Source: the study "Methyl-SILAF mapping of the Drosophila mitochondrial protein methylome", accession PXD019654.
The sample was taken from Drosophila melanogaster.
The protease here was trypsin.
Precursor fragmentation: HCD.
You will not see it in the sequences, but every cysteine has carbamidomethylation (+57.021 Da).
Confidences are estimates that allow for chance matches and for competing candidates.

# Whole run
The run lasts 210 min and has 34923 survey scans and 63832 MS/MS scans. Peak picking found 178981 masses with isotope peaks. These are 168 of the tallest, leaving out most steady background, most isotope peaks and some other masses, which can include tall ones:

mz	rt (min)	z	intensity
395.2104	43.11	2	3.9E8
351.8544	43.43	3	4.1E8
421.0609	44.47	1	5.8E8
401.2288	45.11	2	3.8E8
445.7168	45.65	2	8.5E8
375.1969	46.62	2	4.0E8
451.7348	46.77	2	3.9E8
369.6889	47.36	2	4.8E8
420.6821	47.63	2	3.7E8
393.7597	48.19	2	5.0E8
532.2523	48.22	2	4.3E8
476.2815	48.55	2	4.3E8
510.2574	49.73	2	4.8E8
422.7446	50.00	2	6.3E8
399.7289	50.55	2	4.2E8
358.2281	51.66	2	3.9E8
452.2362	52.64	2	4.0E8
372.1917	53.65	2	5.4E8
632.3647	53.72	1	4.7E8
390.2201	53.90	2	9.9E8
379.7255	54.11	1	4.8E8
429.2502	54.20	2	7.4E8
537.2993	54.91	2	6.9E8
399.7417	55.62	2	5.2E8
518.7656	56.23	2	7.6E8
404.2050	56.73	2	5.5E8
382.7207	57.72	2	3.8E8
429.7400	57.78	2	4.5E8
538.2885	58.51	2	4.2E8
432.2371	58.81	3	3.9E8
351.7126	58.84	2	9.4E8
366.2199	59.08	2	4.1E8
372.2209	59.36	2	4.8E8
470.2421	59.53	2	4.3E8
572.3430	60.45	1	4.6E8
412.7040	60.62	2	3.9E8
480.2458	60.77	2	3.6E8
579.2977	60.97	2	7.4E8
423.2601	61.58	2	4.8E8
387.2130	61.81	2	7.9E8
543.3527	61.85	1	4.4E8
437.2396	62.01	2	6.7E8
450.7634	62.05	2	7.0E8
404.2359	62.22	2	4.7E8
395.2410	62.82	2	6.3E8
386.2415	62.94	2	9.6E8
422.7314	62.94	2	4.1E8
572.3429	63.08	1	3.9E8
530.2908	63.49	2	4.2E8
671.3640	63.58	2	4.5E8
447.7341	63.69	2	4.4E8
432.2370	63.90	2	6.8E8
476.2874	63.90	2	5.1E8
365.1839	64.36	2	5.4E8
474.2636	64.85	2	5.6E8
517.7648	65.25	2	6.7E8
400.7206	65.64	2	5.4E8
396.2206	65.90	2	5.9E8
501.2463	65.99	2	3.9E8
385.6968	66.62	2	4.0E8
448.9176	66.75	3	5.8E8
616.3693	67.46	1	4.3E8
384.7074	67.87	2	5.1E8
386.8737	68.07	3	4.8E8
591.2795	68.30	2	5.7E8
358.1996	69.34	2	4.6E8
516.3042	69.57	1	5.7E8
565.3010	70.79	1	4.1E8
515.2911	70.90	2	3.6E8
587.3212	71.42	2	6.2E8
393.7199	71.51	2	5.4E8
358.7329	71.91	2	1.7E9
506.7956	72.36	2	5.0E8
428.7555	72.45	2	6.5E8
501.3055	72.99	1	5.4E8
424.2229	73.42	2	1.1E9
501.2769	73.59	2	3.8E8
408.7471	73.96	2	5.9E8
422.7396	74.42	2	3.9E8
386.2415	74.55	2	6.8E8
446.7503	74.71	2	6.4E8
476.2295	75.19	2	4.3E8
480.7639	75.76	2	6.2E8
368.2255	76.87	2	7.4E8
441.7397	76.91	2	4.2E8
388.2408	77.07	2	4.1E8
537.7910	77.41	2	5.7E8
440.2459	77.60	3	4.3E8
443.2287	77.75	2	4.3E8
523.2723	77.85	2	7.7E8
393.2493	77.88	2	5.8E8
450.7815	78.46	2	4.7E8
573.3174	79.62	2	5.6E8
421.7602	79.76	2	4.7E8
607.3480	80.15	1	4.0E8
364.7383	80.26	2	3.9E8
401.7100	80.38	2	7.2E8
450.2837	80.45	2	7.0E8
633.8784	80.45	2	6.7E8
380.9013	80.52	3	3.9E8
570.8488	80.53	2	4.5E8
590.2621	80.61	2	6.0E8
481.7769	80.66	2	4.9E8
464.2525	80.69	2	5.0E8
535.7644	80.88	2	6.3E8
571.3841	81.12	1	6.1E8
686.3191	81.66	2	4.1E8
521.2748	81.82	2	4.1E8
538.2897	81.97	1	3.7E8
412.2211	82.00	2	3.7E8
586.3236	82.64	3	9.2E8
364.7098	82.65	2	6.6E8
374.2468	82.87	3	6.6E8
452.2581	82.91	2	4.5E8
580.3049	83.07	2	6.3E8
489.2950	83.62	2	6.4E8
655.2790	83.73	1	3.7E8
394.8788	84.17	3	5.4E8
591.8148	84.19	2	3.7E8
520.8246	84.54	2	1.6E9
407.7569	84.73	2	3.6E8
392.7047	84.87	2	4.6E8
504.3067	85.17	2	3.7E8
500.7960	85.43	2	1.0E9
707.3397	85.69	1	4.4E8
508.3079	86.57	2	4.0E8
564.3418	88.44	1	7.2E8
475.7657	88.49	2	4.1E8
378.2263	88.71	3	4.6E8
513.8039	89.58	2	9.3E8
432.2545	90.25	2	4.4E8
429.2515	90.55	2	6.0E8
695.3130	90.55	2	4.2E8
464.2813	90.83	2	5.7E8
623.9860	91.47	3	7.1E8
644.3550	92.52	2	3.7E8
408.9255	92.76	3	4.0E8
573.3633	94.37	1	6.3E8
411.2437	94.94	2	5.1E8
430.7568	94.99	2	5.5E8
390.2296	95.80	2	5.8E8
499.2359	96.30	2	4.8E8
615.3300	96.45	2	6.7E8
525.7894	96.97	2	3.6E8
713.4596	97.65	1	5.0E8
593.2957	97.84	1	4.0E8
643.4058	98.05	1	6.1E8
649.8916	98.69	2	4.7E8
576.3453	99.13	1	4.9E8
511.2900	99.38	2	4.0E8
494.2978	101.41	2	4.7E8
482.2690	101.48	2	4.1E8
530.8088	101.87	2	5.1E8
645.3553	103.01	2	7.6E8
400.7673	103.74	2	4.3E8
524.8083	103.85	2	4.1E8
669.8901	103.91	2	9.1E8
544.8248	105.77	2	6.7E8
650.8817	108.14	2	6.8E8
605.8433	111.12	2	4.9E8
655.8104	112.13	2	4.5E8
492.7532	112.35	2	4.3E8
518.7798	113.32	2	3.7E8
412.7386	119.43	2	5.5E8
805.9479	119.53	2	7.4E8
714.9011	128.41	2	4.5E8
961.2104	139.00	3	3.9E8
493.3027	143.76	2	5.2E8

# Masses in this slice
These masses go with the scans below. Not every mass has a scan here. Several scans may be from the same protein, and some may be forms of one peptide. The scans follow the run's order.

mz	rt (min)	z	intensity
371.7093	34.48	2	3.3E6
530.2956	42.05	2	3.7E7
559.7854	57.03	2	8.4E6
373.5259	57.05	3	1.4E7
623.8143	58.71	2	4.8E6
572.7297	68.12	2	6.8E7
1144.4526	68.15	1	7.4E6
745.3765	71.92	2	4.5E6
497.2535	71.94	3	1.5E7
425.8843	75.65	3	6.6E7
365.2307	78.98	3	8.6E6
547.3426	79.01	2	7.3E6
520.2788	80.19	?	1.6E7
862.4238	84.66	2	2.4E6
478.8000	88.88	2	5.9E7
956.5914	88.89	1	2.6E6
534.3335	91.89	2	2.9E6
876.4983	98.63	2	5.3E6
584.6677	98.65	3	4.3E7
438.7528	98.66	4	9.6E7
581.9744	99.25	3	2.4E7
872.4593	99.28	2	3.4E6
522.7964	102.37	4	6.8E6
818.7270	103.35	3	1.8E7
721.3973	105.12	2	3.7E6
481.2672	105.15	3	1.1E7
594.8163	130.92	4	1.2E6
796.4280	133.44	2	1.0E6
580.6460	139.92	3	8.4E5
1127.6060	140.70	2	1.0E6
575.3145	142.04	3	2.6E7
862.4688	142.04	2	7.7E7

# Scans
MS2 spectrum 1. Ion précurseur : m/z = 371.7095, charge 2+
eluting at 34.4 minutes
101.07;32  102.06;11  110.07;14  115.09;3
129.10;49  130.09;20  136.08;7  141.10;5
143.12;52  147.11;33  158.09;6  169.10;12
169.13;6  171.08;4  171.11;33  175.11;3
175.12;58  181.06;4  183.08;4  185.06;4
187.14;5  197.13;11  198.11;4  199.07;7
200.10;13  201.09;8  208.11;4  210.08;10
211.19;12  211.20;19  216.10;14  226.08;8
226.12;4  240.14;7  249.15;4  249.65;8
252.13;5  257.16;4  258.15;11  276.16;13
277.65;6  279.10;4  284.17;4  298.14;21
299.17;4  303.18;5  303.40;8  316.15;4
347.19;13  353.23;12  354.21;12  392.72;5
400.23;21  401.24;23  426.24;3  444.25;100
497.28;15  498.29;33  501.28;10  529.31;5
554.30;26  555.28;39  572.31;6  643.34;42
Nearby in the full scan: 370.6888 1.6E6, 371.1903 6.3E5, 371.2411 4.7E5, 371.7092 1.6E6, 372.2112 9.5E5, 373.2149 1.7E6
Leading candidate: VAQPAEK
Probability: 0.99
Competing matches: none close
Annotation:
101.07 imm(Q)
102.06 imm(E)
129.10 y1-H2O
130.09 y1-NH3
141.10 PA-CO internal
143.12 a2
147.11 y1
169.10 PA internal
171.11 b2
183.08 AE-H2O internal
200.10 AQ internal
201.09 AE internal
226.12 QP internal
258.15 y2-H2O
276.16 y2
277.65 y5-H2O^2
298.14 PAE internal
299.17 b3
347.19 y3
426.24 y4-H2O
444.25 y4
554.30 y5-H2O
555.28 y5-NH3
572.31 y5
643.34 y6

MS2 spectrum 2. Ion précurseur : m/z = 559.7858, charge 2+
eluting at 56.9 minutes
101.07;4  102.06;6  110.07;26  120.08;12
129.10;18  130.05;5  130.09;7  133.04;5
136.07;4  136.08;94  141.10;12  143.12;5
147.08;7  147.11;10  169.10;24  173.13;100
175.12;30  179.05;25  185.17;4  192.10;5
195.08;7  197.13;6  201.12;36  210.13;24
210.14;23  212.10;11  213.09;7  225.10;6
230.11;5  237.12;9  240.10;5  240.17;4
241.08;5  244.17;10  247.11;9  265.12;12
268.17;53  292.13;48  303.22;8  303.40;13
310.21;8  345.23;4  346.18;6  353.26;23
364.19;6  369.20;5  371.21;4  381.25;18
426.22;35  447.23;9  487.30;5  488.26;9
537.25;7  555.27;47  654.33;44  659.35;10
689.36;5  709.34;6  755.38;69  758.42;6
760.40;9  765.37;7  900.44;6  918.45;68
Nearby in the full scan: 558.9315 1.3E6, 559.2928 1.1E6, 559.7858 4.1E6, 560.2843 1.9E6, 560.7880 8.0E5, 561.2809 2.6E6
Leading candidate: SLYTVEGGHR
Probability: 0.99
Competing matches: none close
Annotation:
102.06 imm(E)
110.07 imm(H)
136.08 imm(Y)
173.13 a2
175.12 y1
201.12 b2
237.12 YT-CO internal
247.11 YT-H2O internal
265.12 YT internal
346.18 b3-H2O
364.19 b3
369.20 y3
426.22 y4
447.23 b4-H2O
537.25 y5-H2O
555.27 y5
654.33 y6
755.38 y7
900.44 y8-H2O
918.45 y8

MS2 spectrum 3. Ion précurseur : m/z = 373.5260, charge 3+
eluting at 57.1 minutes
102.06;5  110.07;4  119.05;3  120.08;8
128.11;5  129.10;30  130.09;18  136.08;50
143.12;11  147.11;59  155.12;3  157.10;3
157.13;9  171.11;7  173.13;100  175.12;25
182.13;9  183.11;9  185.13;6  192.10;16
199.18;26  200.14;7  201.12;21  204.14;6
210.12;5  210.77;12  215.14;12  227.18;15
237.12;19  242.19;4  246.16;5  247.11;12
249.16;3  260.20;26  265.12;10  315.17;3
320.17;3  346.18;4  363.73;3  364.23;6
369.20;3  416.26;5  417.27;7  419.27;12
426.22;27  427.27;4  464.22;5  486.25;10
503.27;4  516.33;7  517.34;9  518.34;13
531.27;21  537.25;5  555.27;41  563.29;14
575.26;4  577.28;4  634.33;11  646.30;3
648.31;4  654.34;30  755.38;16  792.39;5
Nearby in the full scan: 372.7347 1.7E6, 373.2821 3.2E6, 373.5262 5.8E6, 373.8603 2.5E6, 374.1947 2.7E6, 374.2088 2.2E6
Same neutral mass as scan 2, in a different charge state and at about the same time. The peaks in common include that scan's b2, y1, y3, y4, y5, y6 and y7.
Leading candidate: SLYTVEGGHR
Probability: 0.99
Competing matches: none close
Annotation:
102.06 imm(E)
110.07 imm(H)
136.08 imm(Y)
173.13 a2
175.12 y1
183.11 b2-H2O
201.12 b2
346.18 b3-H2O
369.20 y3
426.22 y4
537.25 y5-H2O
555.27 y5
654.34 y6
755.38 y7

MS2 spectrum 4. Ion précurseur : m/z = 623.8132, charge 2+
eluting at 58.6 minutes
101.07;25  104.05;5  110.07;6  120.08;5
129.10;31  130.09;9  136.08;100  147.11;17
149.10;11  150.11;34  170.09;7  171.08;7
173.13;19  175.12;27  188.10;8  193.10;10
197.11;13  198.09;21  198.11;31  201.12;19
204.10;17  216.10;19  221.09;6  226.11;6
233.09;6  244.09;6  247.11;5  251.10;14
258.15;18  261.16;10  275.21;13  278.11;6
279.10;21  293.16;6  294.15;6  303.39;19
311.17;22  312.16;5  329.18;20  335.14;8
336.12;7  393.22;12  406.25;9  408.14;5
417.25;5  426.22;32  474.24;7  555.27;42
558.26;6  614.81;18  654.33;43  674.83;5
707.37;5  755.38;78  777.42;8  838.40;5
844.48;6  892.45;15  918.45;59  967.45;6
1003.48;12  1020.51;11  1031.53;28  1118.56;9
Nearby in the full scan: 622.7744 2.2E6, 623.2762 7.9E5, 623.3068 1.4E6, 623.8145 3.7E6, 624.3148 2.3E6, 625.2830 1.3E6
Against scan 2, the neutral mass is about 128.05 Da heavier. Recurring here: scan 2's y1, y4, y5, y6, y7 and y8. Moved by the same mass: scan 2's b2 to 329.18 (b3 here).
Leading candidate: QSLYTVEGGHR
Probability: 0.99
Competing matches: none close
Annotation:
101.07 a1
110.07 imm(H)
136.08 imm(Y)
173.13 SL-CO internal
175.12 y1
188.10 a2
198.09 b2-H2O
201.12 SL internal
216.10 b2
244.09 EGG internal
311.17 b3-H2O
312.16 b3-NH3
329.18 b3
426.22 y4
474.24 b4-H2O
555.27 y5
614.81 precursor-H2O^2
654.33 y6
755.38 y7
918.45 y8
1031.53 y9
1118.56 y10

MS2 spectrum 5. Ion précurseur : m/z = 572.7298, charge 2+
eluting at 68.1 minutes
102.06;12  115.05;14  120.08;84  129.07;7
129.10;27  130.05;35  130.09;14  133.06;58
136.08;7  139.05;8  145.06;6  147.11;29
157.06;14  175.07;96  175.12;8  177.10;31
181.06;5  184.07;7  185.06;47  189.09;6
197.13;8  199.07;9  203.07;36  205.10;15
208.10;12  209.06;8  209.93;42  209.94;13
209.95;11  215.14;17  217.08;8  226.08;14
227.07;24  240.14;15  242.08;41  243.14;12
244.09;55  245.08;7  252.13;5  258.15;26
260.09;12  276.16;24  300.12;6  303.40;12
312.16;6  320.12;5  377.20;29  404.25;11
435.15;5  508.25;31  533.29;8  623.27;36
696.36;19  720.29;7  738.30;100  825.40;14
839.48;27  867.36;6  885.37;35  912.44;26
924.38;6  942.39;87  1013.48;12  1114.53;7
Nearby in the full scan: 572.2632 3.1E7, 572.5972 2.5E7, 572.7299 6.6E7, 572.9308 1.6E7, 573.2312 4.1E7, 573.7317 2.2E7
Leading candidate: DSGFDDMTEK
Probability: 0.99
Competing matches: none close
Annotation:
102.06 imm(E)
120.08 imm(F)
129.10 y1-H2O
130.09 y1-NH3
145.06 SG internal
147.11 y1
175.07 a2
177.10 GF-CO internal
185.06 b2-H2O
203.07 b2
205.10 GF internal
242.08 b3-H2O
258.15 y2-H2O
260.09 b3
276.16 y2
320.12 GFD internal
377.20 y3
435.15 GFDD internal
508.25 y4
623.27 y5
720.29 y6-H2O
738.30 y6
867.36 y7-H2O
885.37 y7
924.38 y8-H2O
942.39 y8

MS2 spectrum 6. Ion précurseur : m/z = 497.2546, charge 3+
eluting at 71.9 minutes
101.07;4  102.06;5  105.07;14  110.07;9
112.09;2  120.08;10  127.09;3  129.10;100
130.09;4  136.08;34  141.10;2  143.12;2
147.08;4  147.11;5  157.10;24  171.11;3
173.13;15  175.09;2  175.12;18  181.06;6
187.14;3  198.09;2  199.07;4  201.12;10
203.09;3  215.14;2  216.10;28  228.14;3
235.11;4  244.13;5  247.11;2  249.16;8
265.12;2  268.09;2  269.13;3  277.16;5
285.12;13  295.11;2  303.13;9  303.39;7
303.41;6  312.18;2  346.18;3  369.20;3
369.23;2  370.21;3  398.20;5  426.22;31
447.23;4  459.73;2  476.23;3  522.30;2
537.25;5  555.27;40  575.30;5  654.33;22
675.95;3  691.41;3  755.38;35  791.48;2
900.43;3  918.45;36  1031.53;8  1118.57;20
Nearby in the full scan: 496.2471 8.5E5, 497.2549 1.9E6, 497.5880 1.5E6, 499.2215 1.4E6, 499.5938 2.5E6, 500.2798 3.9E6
Compared with scan 4, the neutral mass is about 243.13 Da heavier. Shared peaks include scan 4's y1, y4, y5, y6, y7, y8, y9 and y10.
Leading candidate: GVSQSLYTVEGGHR
Probability: 0.99
Competing matches: none close
Annotation:
101.07 imm(Q)
102.06 imm(E)
110.07 imm(H)
112.09 imm(R-NH3)
129.10 a2
136.08 imm(Y)
157.10 b2
173.13 SL-CO internal
175.12 y1
198.09 SQ-H2O internal
201.12 SL internal
216.10 SQ internal
244.13 b3
247.11 YT-H2O internal
249.16 LY-CO internal
265.12 YT internal
269.13 y5-H2O^2
277.16 LY internal
285.12 SQS-H2O internal
303.13 SQS internal
312.18 y2
369.20 y3
426.22 y4
459.73 y8^2
537.25 y5-H2O
555.27 y5
654.33 y6
755.38 y7
900.43 y8-H2O
918.45 y8
1031.53 y9
1118.57 y10

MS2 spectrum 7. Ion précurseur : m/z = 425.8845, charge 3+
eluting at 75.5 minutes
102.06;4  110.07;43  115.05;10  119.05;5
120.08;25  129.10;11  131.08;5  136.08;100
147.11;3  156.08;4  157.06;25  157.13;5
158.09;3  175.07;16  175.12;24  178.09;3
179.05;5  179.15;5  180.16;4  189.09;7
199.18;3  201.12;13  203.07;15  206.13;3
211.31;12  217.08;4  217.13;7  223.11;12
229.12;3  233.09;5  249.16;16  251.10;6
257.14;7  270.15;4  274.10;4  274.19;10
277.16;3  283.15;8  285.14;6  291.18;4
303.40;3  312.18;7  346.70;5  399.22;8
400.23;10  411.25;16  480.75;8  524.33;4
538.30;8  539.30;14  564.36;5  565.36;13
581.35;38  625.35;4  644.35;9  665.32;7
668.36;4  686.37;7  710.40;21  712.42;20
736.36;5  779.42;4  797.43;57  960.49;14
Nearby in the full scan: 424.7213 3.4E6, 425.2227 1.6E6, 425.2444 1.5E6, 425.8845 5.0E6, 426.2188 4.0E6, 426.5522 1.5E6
Leading candidate: SDIYSEGLHVR
Probability: 0.99
Competing matches: none close
Annotation:
102.06 imm(E)
110.07 imm(H)
136.08 imm(Y)
158.09 y1-NH3
175.07 a2
175.12 y1
189.09 SE-CO internal
201.12 DI-CO internal
203.07 b2
206.13 y3^2
217.08 SE internal
223.11 YS-CO internal
229.12 DI internal
233.09 YS-H2O internal
249.16 IY-CO internal
251.10 YS internal
274.10 SEG internal
274.19 y2
277.16 IY internal
291.18 y5^2
346.70 y6-H2O^2
399.22 y7^2
411.25 y3
480.75 y8^2
524.33 y4
581.35 y5
710.40 y6
779.42 y7-H2O
797.43 y7
960.49 y8

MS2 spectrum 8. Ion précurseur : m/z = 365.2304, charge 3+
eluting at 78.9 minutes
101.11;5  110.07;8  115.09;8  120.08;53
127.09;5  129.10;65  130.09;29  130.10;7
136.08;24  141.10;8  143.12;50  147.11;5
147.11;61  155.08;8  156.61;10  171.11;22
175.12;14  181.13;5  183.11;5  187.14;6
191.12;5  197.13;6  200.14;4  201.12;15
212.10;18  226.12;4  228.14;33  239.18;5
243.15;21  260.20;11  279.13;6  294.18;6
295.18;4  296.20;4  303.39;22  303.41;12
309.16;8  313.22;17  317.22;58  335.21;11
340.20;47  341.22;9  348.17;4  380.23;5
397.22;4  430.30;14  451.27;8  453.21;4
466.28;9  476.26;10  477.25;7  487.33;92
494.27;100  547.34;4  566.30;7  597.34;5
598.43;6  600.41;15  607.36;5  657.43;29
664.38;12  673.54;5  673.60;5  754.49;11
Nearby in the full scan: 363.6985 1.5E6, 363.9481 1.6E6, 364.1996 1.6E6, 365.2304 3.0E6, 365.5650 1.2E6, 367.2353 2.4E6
Leading candidate: KGGPPGLGIGLK
Probability: 0.99
Competing matches: none close
Annotation:
101.11 a1
127.09 GP-CO internal
129.10 y1-H2O
130.09 y1-NH3
143.12 GL-CO internal
147.11 y1
155.08 GP internal
171.11 GL internal
212.10 GGP internal
226.12 b3-NH3
228.14 GLG internal
243.15 b3
260.20 y2
295.18 b7-H2O^2
309.16 GGPP internal
317.22 y3
340.20 b4
341.22 GLGI internal
380.23 b9-H2O^2
430.30 y4
466.28 a6
476.26 b6-H2O
477.25 b6-NH3
487.33 y5
494.27 b6
547.34 precursor^2
600.41 y6
607.36 b7
657.43 y7
664.38 b8
754.49 y8

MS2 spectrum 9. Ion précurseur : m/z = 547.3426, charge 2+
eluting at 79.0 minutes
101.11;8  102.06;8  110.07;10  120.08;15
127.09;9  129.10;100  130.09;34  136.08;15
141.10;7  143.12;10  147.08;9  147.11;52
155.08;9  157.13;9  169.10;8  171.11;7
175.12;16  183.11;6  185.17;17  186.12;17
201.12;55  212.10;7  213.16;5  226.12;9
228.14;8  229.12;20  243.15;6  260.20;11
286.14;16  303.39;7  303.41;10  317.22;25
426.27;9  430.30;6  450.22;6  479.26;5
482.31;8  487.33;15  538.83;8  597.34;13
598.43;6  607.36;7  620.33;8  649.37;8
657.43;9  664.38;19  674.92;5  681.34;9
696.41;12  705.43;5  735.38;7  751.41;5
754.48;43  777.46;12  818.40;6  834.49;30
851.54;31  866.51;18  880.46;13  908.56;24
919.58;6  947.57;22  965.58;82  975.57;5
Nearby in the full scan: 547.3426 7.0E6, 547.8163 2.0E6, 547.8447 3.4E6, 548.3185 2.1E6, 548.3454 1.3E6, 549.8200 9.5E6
The same neutral mass as scan 8, at another charge and at about the same time. The peaks in common include that scan's b8, y1, y2, y3, y4, y5, y7 and y8.
Leading candidate: KGGPPGLGIGLK
Probability: 0.99
Competing matches: none close
Annotation:
101.11 a1
127.09 GP-CO internal
129.10 y1-H2O
130.09 y1-NH3
143.12 GL-CO internal
147.11 y1
155.08 GP internal
169.10 b2-NH3
171.11 GL internal
186.12 b2
212.10 GGP internal
226.12 b3-NH3
228.14 GLG internal
243.15 b3
260.20 y2
317.22 y3
426.27 y9^2
430.30 y4
487.33 y5
538.83 precursor-NH3^2
607.36 b7
657.43 y7
664.38 b8
754.48 y8
777.46 b9
834.49 b10
851.54 y9
908.56 y10
919.58 a11
947.57 b11
965.58 y11

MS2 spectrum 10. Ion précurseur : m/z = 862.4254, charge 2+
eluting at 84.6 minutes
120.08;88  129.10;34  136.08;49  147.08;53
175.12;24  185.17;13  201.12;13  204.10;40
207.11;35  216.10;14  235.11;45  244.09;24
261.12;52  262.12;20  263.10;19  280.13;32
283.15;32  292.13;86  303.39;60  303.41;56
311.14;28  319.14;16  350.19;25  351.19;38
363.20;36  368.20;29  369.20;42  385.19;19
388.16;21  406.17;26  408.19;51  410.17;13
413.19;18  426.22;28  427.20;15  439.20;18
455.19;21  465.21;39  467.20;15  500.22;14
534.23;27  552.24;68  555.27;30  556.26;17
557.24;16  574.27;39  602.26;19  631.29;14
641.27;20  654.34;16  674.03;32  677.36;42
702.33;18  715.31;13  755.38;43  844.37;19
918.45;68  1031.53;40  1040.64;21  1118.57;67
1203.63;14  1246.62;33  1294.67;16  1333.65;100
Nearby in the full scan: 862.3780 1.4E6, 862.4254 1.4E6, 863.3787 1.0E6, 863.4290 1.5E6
Relative to scan 6, the neutral mass is about 234.09 Da heavier. The peaks in common include that scan's y3, y4, y5, y6, y7, y8, y9 and y10.
Leading candidate: AYGVSQSLYTVEGGHR
Probability: 0.99
Competing matches: none close
Annotation:
136.08 imm(Y)
175.12 y1
207.11 a2
235.11 b2
244.09 EGG internal
292.13 b3
351.19 y3-H2O
369.20 y3
426.22 y4
555.27 y5
654.34 y6
755.38 y7
918.45 y8
1031.53 y9
1118.57 y10
1246.62 y11
1333.65 y12

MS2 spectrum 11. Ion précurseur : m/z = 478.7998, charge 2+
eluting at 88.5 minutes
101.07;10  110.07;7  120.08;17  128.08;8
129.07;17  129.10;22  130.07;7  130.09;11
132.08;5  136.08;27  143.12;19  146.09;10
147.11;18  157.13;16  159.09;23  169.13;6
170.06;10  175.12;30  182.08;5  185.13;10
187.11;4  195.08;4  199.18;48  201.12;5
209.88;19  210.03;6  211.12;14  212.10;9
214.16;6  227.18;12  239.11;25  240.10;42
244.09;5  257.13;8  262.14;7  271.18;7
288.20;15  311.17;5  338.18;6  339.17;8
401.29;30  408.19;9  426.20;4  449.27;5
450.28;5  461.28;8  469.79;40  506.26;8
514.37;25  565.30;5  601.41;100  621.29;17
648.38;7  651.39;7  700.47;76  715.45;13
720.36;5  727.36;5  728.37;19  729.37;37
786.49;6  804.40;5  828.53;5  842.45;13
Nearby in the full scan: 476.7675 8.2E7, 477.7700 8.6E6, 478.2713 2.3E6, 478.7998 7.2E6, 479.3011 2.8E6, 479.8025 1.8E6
Leading candidate: QQVSLLIR
Probability: 0.99
Competing matches: none close
Annotation:
101.07 a1
175.12 y1
187.11 VS internal
199.18 LL-CO internal
201.12 SL internal
227.18 LL internal
239.11 b2-H2O
240.10 b2-NH3
257.13 b2
271.18 y2-NH3
288.20 y2
338.18 b3-H2O
339.17 b3-NH3
401.29 y3
426.20 b4-NH3
469.79 precursor-H2O^2
514.37 y4
601.41 y5
651.39 b6-H2O
700.47 y6
828.53 y7

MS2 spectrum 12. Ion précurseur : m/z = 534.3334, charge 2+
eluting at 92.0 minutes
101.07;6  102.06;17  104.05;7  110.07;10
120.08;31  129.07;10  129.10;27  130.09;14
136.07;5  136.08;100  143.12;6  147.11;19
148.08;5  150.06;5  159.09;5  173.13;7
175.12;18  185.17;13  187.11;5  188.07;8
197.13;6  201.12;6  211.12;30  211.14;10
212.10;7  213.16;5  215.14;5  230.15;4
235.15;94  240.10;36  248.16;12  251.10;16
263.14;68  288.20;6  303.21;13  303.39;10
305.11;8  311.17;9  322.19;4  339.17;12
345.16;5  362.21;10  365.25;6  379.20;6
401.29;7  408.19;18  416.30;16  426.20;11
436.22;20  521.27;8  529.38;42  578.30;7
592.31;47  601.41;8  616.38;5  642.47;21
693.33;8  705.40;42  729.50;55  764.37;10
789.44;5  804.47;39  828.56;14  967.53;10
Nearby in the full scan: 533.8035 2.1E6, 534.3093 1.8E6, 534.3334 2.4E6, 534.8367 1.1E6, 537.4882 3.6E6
Leading candidate: (pyro)-QQVSLLIRK
Probability: 0.99
Competing matches: none close
Annotation:
101.07 imm(Q)
129.10 y1-H2O
130.09 y1-NH3
147.11 y1
212.10 a2
240.10 b2
303.21 y2
311.17 a3
339.17 b3
365.25 y6^2
408.19 b4-H2O
416.30 y3
426.20 b4
521.27 b5-H2O
529.38 y4
642.47 y5
729.50 y6
828.56 y7
Apparently also in the isolation window: VYVIGVGMTK [z=2] - y2 248.16, b2 263.14, b3 362.21, y3 379.20, y4 436.22, y6 592.31, y7 705.40, y8 804.47, y9 967.53

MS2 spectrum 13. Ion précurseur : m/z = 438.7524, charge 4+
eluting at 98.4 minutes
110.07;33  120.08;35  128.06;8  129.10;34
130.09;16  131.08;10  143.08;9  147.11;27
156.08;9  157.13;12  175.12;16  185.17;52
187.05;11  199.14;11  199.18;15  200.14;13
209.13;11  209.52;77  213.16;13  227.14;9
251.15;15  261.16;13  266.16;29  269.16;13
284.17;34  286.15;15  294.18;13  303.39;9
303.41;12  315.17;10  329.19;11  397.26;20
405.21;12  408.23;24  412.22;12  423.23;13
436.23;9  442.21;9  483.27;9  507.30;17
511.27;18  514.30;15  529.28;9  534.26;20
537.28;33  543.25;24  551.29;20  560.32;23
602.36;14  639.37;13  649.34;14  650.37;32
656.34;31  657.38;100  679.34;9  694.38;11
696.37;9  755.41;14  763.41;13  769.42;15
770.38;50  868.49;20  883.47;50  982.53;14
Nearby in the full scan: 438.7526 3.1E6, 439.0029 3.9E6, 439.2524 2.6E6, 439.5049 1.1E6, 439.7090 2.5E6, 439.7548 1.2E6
Leading candidate: VLSRPDSLNLPYLHK
Probability: 0.99
Competing matches: none close
Annotation:
110.07 imm(H)
129.10 y1-H2O
130.09 y1-NH3
147.11 y1
185.17 a2
213.16 b2
266.16 y2-H2O
284.17 y2
315.17 SLN internal
329.19 y5^2
397.26 y3
511.27 PYLH internal
560.32 y4
650.37 b6-H2O
657.38 y5
755.41 b7
868.49 b8
982.53 b9

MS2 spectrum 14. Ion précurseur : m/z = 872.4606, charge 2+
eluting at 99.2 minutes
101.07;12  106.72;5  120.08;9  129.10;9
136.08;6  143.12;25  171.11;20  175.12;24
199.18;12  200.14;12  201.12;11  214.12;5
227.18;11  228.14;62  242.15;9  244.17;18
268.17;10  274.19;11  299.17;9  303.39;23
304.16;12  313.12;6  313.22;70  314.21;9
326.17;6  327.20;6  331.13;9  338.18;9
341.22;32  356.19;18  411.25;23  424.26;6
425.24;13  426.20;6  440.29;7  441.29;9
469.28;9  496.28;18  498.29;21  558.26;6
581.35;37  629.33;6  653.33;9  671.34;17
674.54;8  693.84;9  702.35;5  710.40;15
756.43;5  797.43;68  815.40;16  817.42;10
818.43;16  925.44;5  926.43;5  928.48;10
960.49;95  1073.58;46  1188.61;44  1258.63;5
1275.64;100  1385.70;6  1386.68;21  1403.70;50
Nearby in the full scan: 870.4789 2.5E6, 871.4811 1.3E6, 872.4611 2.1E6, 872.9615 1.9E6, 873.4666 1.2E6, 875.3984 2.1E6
Relative to scan 7, this peptide measures about 468.27 Da heavier. The peaks in common include that scan's y1, y2, y3, y5, y6, y7 and y8. Shifted by that mass: that scan's b2 to 671.34 (b7 here).
Leading candidate: LGGIQSDIYSEGLHVR
Probability: 0.99
Competing matches: none close
Annotation:
101.07 imm(Q)
136.08 imm(Y)
143.12 a2
171.11 b2
175.12 y1
200.14 a3
228.14 b3
242.15 IQ internal
274.19 y2
299.17 GIQ internal
313.12 QSD-H2O internal
313.22 a4
331.13 QSD internal
341.22 b4
356.19 GGIQ internal
411.25 y3
441.29 a5
469.28 b5
581.35 y5
653.33 b7-H2O
671.34 b7
693.84 y12-NH3^2
702.35 y12^2
710.40 y6
797.43 y7
960.49 y8
1073.58 y9
1188.61 y10
1275.64 y11
1385.70 y12-H2O
1386.68 y12-NH3
1403.70 y12

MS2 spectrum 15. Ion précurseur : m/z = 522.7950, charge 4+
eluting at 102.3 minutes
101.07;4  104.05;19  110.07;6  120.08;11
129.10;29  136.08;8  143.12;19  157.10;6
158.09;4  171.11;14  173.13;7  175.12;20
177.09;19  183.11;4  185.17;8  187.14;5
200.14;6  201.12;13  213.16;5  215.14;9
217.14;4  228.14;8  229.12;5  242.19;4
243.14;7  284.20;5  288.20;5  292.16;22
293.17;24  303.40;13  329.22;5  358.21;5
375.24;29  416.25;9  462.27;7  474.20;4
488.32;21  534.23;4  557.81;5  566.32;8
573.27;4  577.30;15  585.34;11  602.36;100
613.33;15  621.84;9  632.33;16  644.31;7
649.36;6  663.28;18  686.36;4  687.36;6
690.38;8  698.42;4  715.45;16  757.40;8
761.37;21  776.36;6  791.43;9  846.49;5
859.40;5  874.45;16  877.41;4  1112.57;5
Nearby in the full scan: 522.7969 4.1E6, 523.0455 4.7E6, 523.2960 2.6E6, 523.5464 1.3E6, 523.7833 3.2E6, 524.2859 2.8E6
Leading candidate: KISSPTGSKDLQMINISLR
Probability: 0.99
Competing matches: none close
Annotation:
101.07 imm(Q)
104.05 imm(M)
158.09 y1-NH3
173.13 IS-CO internal
175.12 y1
183.11 IS-H2O internal
200.14 IN-CO internal
201.12 IS internal
228.14 IN internal
229.12 DL internal
242.19 b2
288.20 y2
329.22 b3
358.21 y3-NH3
375.24 y3
416.25 b4
488.32 y4
557.81 b11^2
585.34 y5-NH3
602.36 y5
613.33 b12-NH3^2
621.84 b12^2
687.36 b13^2
698.42 y6-NH3
715.45 y6
846.49 y7

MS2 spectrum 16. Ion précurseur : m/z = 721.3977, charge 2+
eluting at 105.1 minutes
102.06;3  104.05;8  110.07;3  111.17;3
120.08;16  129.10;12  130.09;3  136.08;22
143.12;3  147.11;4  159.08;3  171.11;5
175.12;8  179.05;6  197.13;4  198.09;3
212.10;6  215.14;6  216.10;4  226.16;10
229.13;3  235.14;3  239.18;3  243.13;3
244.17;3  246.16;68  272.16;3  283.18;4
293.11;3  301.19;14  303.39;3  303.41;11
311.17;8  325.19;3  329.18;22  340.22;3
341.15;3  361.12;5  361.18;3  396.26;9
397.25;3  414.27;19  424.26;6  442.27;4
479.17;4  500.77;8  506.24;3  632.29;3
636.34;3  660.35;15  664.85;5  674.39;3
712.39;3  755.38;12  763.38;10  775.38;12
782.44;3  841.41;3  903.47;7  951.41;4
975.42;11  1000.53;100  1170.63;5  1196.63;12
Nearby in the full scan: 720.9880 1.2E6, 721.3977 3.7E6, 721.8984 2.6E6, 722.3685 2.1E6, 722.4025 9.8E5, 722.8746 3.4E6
Leading candidate: IGTGLPKDWLDAR
Probability: 0.99
Competing matches: none close
Annotation:
143.12 a2
159.08 GT internal
171.11 b2
175.12 y1
198.09 GTG-H2O internal
216.10 GTG internal
226.16 PK internal
229.13 y2-NH3
244.17 a3
246.16 y2
272.16 b3
301.19 a4
311.17 b4-H2O
329.18 b4
361.18 y3
396.26 GLPK internal
414.27 a5
424.26 b5-H2O
442.27 b5
500.77 y8^2
636.34 y11^2
660.35 y5
664.85 y12^2
712.39 precursor-H2O^2
755.38 PKDWLD internal
775.38 y6
782.44 b8
903.47 y7
1000.53 y8
1170.63 y10
1196.63 b11

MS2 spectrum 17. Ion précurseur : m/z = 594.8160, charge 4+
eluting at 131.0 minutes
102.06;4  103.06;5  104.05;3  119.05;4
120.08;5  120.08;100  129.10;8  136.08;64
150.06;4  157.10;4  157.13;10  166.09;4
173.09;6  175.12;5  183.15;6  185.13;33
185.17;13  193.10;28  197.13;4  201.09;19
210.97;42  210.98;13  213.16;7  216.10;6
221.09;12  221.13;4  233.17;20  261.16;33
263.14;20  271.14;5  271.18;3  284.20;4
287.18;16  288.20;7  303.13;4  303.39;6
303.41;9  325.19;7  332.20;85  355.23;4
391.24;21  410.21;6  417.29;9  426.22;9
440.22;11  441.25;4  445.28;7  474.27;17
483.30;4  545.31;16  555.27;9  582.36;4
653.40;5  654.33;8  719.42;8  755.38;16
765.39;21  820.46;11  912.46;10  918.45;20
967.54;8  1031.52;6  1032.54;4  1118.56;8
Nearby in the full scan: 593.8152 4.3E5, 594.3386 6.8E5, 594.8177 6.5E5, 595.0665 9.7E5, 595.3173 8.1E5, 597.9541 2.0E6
Compared with scan 10, this peptide measures about 652.40 Da heavier. Shared peaks include scan 10's y1, y4, y5, y6, y7, y8, y9 and y10.
Leading candidate: VLAAVGAAAYGVSQSLYTVEGGHR
Probability: 0.99
Competing matches: none close
Annotation:
102.06 imm(E)
136.08 imm(Y)
175.12 y1
185.17 a2
213.16 b2
271.14 GAAA internal
284.20 b3
303.13 SQS internal
355.23 b4
426.22 y4
555.27 y5
582.36 b7
653.40 b8
654.33 y6
755.38 y7
918.45 y8
1031.52 y9
1118.56 y10

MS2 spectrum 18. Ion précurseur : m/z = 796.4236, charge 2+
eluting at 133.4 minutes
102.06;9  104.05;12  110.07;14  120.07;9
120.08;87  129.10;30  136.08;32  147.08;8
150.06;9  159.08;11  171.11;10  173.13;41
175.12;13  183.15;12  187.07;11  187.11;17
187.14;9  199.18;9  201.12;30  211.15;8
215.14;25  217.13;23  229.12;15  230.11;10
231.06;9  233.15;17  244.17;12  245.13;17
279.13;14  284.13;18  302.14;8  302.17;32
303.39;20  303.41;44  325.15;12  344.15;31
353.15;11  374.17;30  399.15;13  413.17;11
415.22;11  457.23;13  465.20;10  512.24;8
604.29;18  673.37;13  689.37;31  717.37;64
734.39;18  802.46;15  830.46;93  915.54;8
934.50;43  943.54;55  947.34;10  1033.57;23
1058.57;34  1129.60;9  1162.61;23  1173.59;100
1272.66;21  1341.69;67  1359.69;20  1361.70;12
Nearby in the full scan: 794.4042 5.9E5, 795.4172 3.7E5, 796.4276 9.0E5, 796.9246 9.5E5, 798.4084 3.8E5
Leading candidate: ARDFNIILDDVSLT
Probability: 0.99
Competing matches: none close
Annotation:
102.06 y1-H2O
120.07 y1
120.08 imm(F)
173.13 SL-CO internal
187.11 VS internal
201.12 SL internal
215.14 y2-H2O
229.12 LD internal
231.06 DD internal
233.15 y2
284.13 DVS-H2O internal
302.14 DVS internal
302.17 y3-H2O
344.15 LDD internal
415.22 DVSL internal
457.23 ILDD internal
604.29 b5
689.37 a6
717.37 b6
802.46 a7
830.46 b7
943.54 b8
1058.57 b9
1173.59 b10
1272.66 b11
1341.69 b12-H2O
1359.69 b12

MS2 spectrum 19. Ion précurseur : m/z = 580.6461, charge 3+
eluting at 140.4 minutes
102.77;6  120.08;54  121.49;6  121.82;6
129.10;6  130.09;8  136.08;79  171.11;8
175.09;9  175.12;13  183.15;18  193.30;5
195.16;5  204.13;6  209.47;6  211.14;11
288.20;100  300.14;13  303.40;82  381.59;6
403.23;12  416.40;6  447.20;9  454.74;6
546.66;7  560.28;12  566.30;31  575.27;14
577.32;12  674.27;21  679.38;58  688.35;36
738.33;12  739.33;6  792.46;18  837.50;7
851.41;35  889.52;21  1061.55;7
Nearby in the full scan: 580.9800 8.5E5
Leading candidate: IPW(ox)FQYPIIYDIR
Probability: 0.70
Competing matches: none close
Annotation:
120.08 imm(F)
136.08 imm(Y)
175.12 y1
183.15 a2
211.14 b2
288.20 y2
300.14 PW(ox) internal
403.23 y3
447.20 PW(ox)F internal
560.28 b4
566.30 y4
575.27 PW(ox)FQ internal
679.38 y5
688.35 b5
792.46 y6
851.41 b6
889.52 y7
1061.55 b8

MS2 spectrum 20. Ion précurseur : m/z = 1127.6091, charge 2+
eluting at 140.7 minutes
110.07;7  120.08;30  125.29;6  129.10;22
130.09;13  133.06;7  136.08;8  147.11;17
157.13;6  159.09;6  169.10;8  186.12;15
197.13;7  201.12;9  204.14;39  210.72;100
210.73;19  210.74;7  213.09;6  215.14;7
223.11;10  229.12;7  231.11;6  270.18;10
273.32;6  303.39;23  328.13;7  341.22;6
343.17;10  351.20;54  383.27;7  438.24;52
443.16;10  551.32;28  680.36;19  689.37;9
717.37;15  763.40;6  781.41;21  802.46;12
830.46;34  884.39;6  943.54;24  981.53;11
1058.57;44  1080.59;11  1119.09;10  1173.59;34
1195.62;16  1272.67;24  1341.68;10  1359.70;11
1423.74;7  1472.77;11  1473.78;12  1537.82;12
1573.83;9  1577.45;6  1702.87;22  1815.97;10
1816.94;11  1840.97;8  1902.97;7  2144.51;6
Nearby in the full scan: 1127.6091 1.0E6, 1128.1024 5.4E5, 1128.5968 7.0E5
Leading candidate: ARDFNIILDDVSLTELSFGK as its M+1 isotope
Probability: 0.90
Competing matches: none close
Annotation:
120.08 imm(F)
129.10 y1-H2O
130.09 y1-NH3
147.11 y1
186.12 y2-H2O
197.13 LT-H2O internal
201.12 SL internal
204.14 y2
215.14 LT internal
229.12 LD internal
341.22 NII internal
343.17 b3
351.20 y3
438.24 y4
551.32 y5
680.36 y6
717.37 b6
763.40 y7-H2O
781.41 y7
802.46 a7
830.46 b7
943.54 b8
981.53 y9
1058.57 b9
1080.59 y10
1173.59 b10
1195.62 y11
1272.67 b11
1341.68 b12-H2O
1359.70 b12
1423.74 y13
1472.77 b13
1473.78 b13+i
1573.83 b14
1702.87 b15
1815.97 b16
1902.97 b17

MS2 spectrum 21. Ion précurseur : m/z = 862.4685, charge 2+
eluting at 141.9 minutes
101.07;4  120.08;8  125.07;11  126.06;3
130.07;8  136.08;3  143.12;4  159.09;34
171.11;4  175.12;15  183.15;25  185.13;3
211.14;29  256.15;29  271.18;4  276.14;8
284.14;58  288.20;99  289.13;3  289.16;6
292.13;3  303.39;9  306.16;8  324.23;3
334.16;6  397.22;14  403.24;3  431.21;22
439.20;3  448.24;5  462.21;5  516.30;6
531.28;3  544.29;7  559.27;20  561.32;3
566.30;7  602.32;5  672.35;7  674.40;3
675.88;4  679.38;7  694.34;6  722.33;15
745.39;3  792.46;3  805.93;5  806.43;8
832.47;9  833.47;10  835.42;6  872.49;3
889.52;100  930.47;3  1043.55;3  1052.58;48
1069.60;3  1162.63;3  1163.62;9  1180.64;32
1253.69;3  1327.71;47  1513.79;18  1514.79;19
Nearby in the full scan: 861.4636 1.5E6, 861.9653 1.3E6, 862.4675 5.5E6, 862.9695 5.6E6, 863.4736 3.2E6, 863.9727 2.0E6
Leading candidate: IPWFQYPIIYDIR
Probability: 0.99
Competing matches: none close
Annotation:
101.07 imm(Q)
120.08 imm(F)
136.08 imm(Y)
159.09 imm(W)
175.12 y1
183.15 a2
211.14 b2
256.15 PW-CO internal
271.18 y2-NH3
276.14 FQ internal
284.14 PW internal
288.20 y2
292.13 QY internal
306.16 WF-CO internal
324.23 PII internal
334.16 WF internal
397.22 b3
431.21 PWF internal
439.20 FQY internal
462.21 WFQ internal
516.30 a4
544.29 b4
559.27 PWFQ internal
566.30 y4
602.32 PIIYD internal
672.35 b5
679.38 y5
722.33 PWFQY internal
792.46 y6
805.93 y12^2
806.43 y12^2+i
835.42 b6
872.49 y7-NH3
889.52 y7
1052.58 y8
1162.63 y9-H2O
1163.62 y9-NH3
1180.64 y9
1327.71 y10
1513.79 y11
1514.79 y11+i

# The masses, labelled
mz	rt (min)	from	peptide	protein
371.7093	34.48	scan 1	VAQPAEK	Phb2
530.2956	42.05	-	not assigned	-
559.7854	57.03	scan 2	SLYTVEGGHR	Phb2
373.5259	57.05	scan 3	SLYTVEGGHR	Phb2
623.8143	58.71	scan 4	QSLYTVEGGHR	Phb2
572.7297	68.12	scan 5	DSGFDDMTEK	Phb2
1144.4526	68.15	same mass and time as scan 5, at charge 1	DSGFDDMTEK	Phb2
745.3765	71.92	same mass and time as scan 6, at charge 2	GVSQSLYTVEGGHR	Phb2
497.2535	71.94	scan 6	GVSQSLYTVEGGHR	Phb2
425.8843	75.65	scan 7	SDIYSEGLHVR	Phb2
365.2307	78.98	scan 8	KGGPPGLGIGLK	Phb2
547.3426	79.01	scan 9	KGGPPGLGIGLK	Phb2
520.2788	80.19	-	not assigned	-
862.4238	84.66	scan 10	AYGVSQSLYTVEGGHR	Phb2
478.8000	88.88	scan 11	QQVSLLIR	Phb2
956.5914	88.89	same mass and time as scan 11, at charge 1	QQVSLLIR	Phb2
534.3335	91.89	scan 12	(pyro)-QQVSLLIRK	Phb2
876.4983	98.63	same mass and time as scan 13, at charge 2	VLSRPDSLNLPYLHK	Phb2
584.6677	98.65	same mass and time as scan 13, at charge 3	VLSRPDSLNLPYLHK	Phb2
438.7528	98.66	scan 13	VLSRPDSLNLPYLHK	Phb2
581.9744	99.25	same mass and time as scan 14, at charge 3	LGGIQSDIYSEGLHVR	Phb2
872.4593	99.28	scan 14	LGGIQSDIYSEGLHVR	Phb2
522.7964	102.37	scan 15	KISSPTGSKDLQMINISLR	Phb2
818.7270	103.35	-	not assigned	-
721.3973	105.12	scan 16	IGTGLPKDWLDAR	Phb2
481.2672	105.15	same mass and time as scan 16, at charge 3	IGTGLPKDWLDAR	Phb2
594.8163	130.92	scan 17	VLAAVGAAAYGVSQSLYTVEGGHR	Phb2
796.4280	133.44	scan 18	ARDFNIILDDVSLT	Phb2
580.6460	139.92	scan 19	IPW(ox)FQYPIIYDIR (uncertain)	Phb2, if the peptide is right
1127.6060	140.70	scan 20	ARDFNIILDDVSLTELSFGK as its M+1 isotope	Phb2
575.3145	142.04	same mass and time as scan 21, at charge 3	IPWFQYPIIYDIR	Phb2
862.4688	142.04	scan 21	IPWFQYPIIYDIR	Phb2

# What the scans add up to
- Scans 1, 2, 3, 4, 5, 6, 7, 8, 9, 10, 11, 12, 13, 14, 15, 16, 17, 18, 20 and 21: 18 peptides of Prohibitin (Phb2, A8DYI6). These scans cover residues 15-50, 57-85, 90-123, 159-167, 173-192, 285-294, 298-310 and 316-322 of its 338 residues. Scan 19 may belong here too.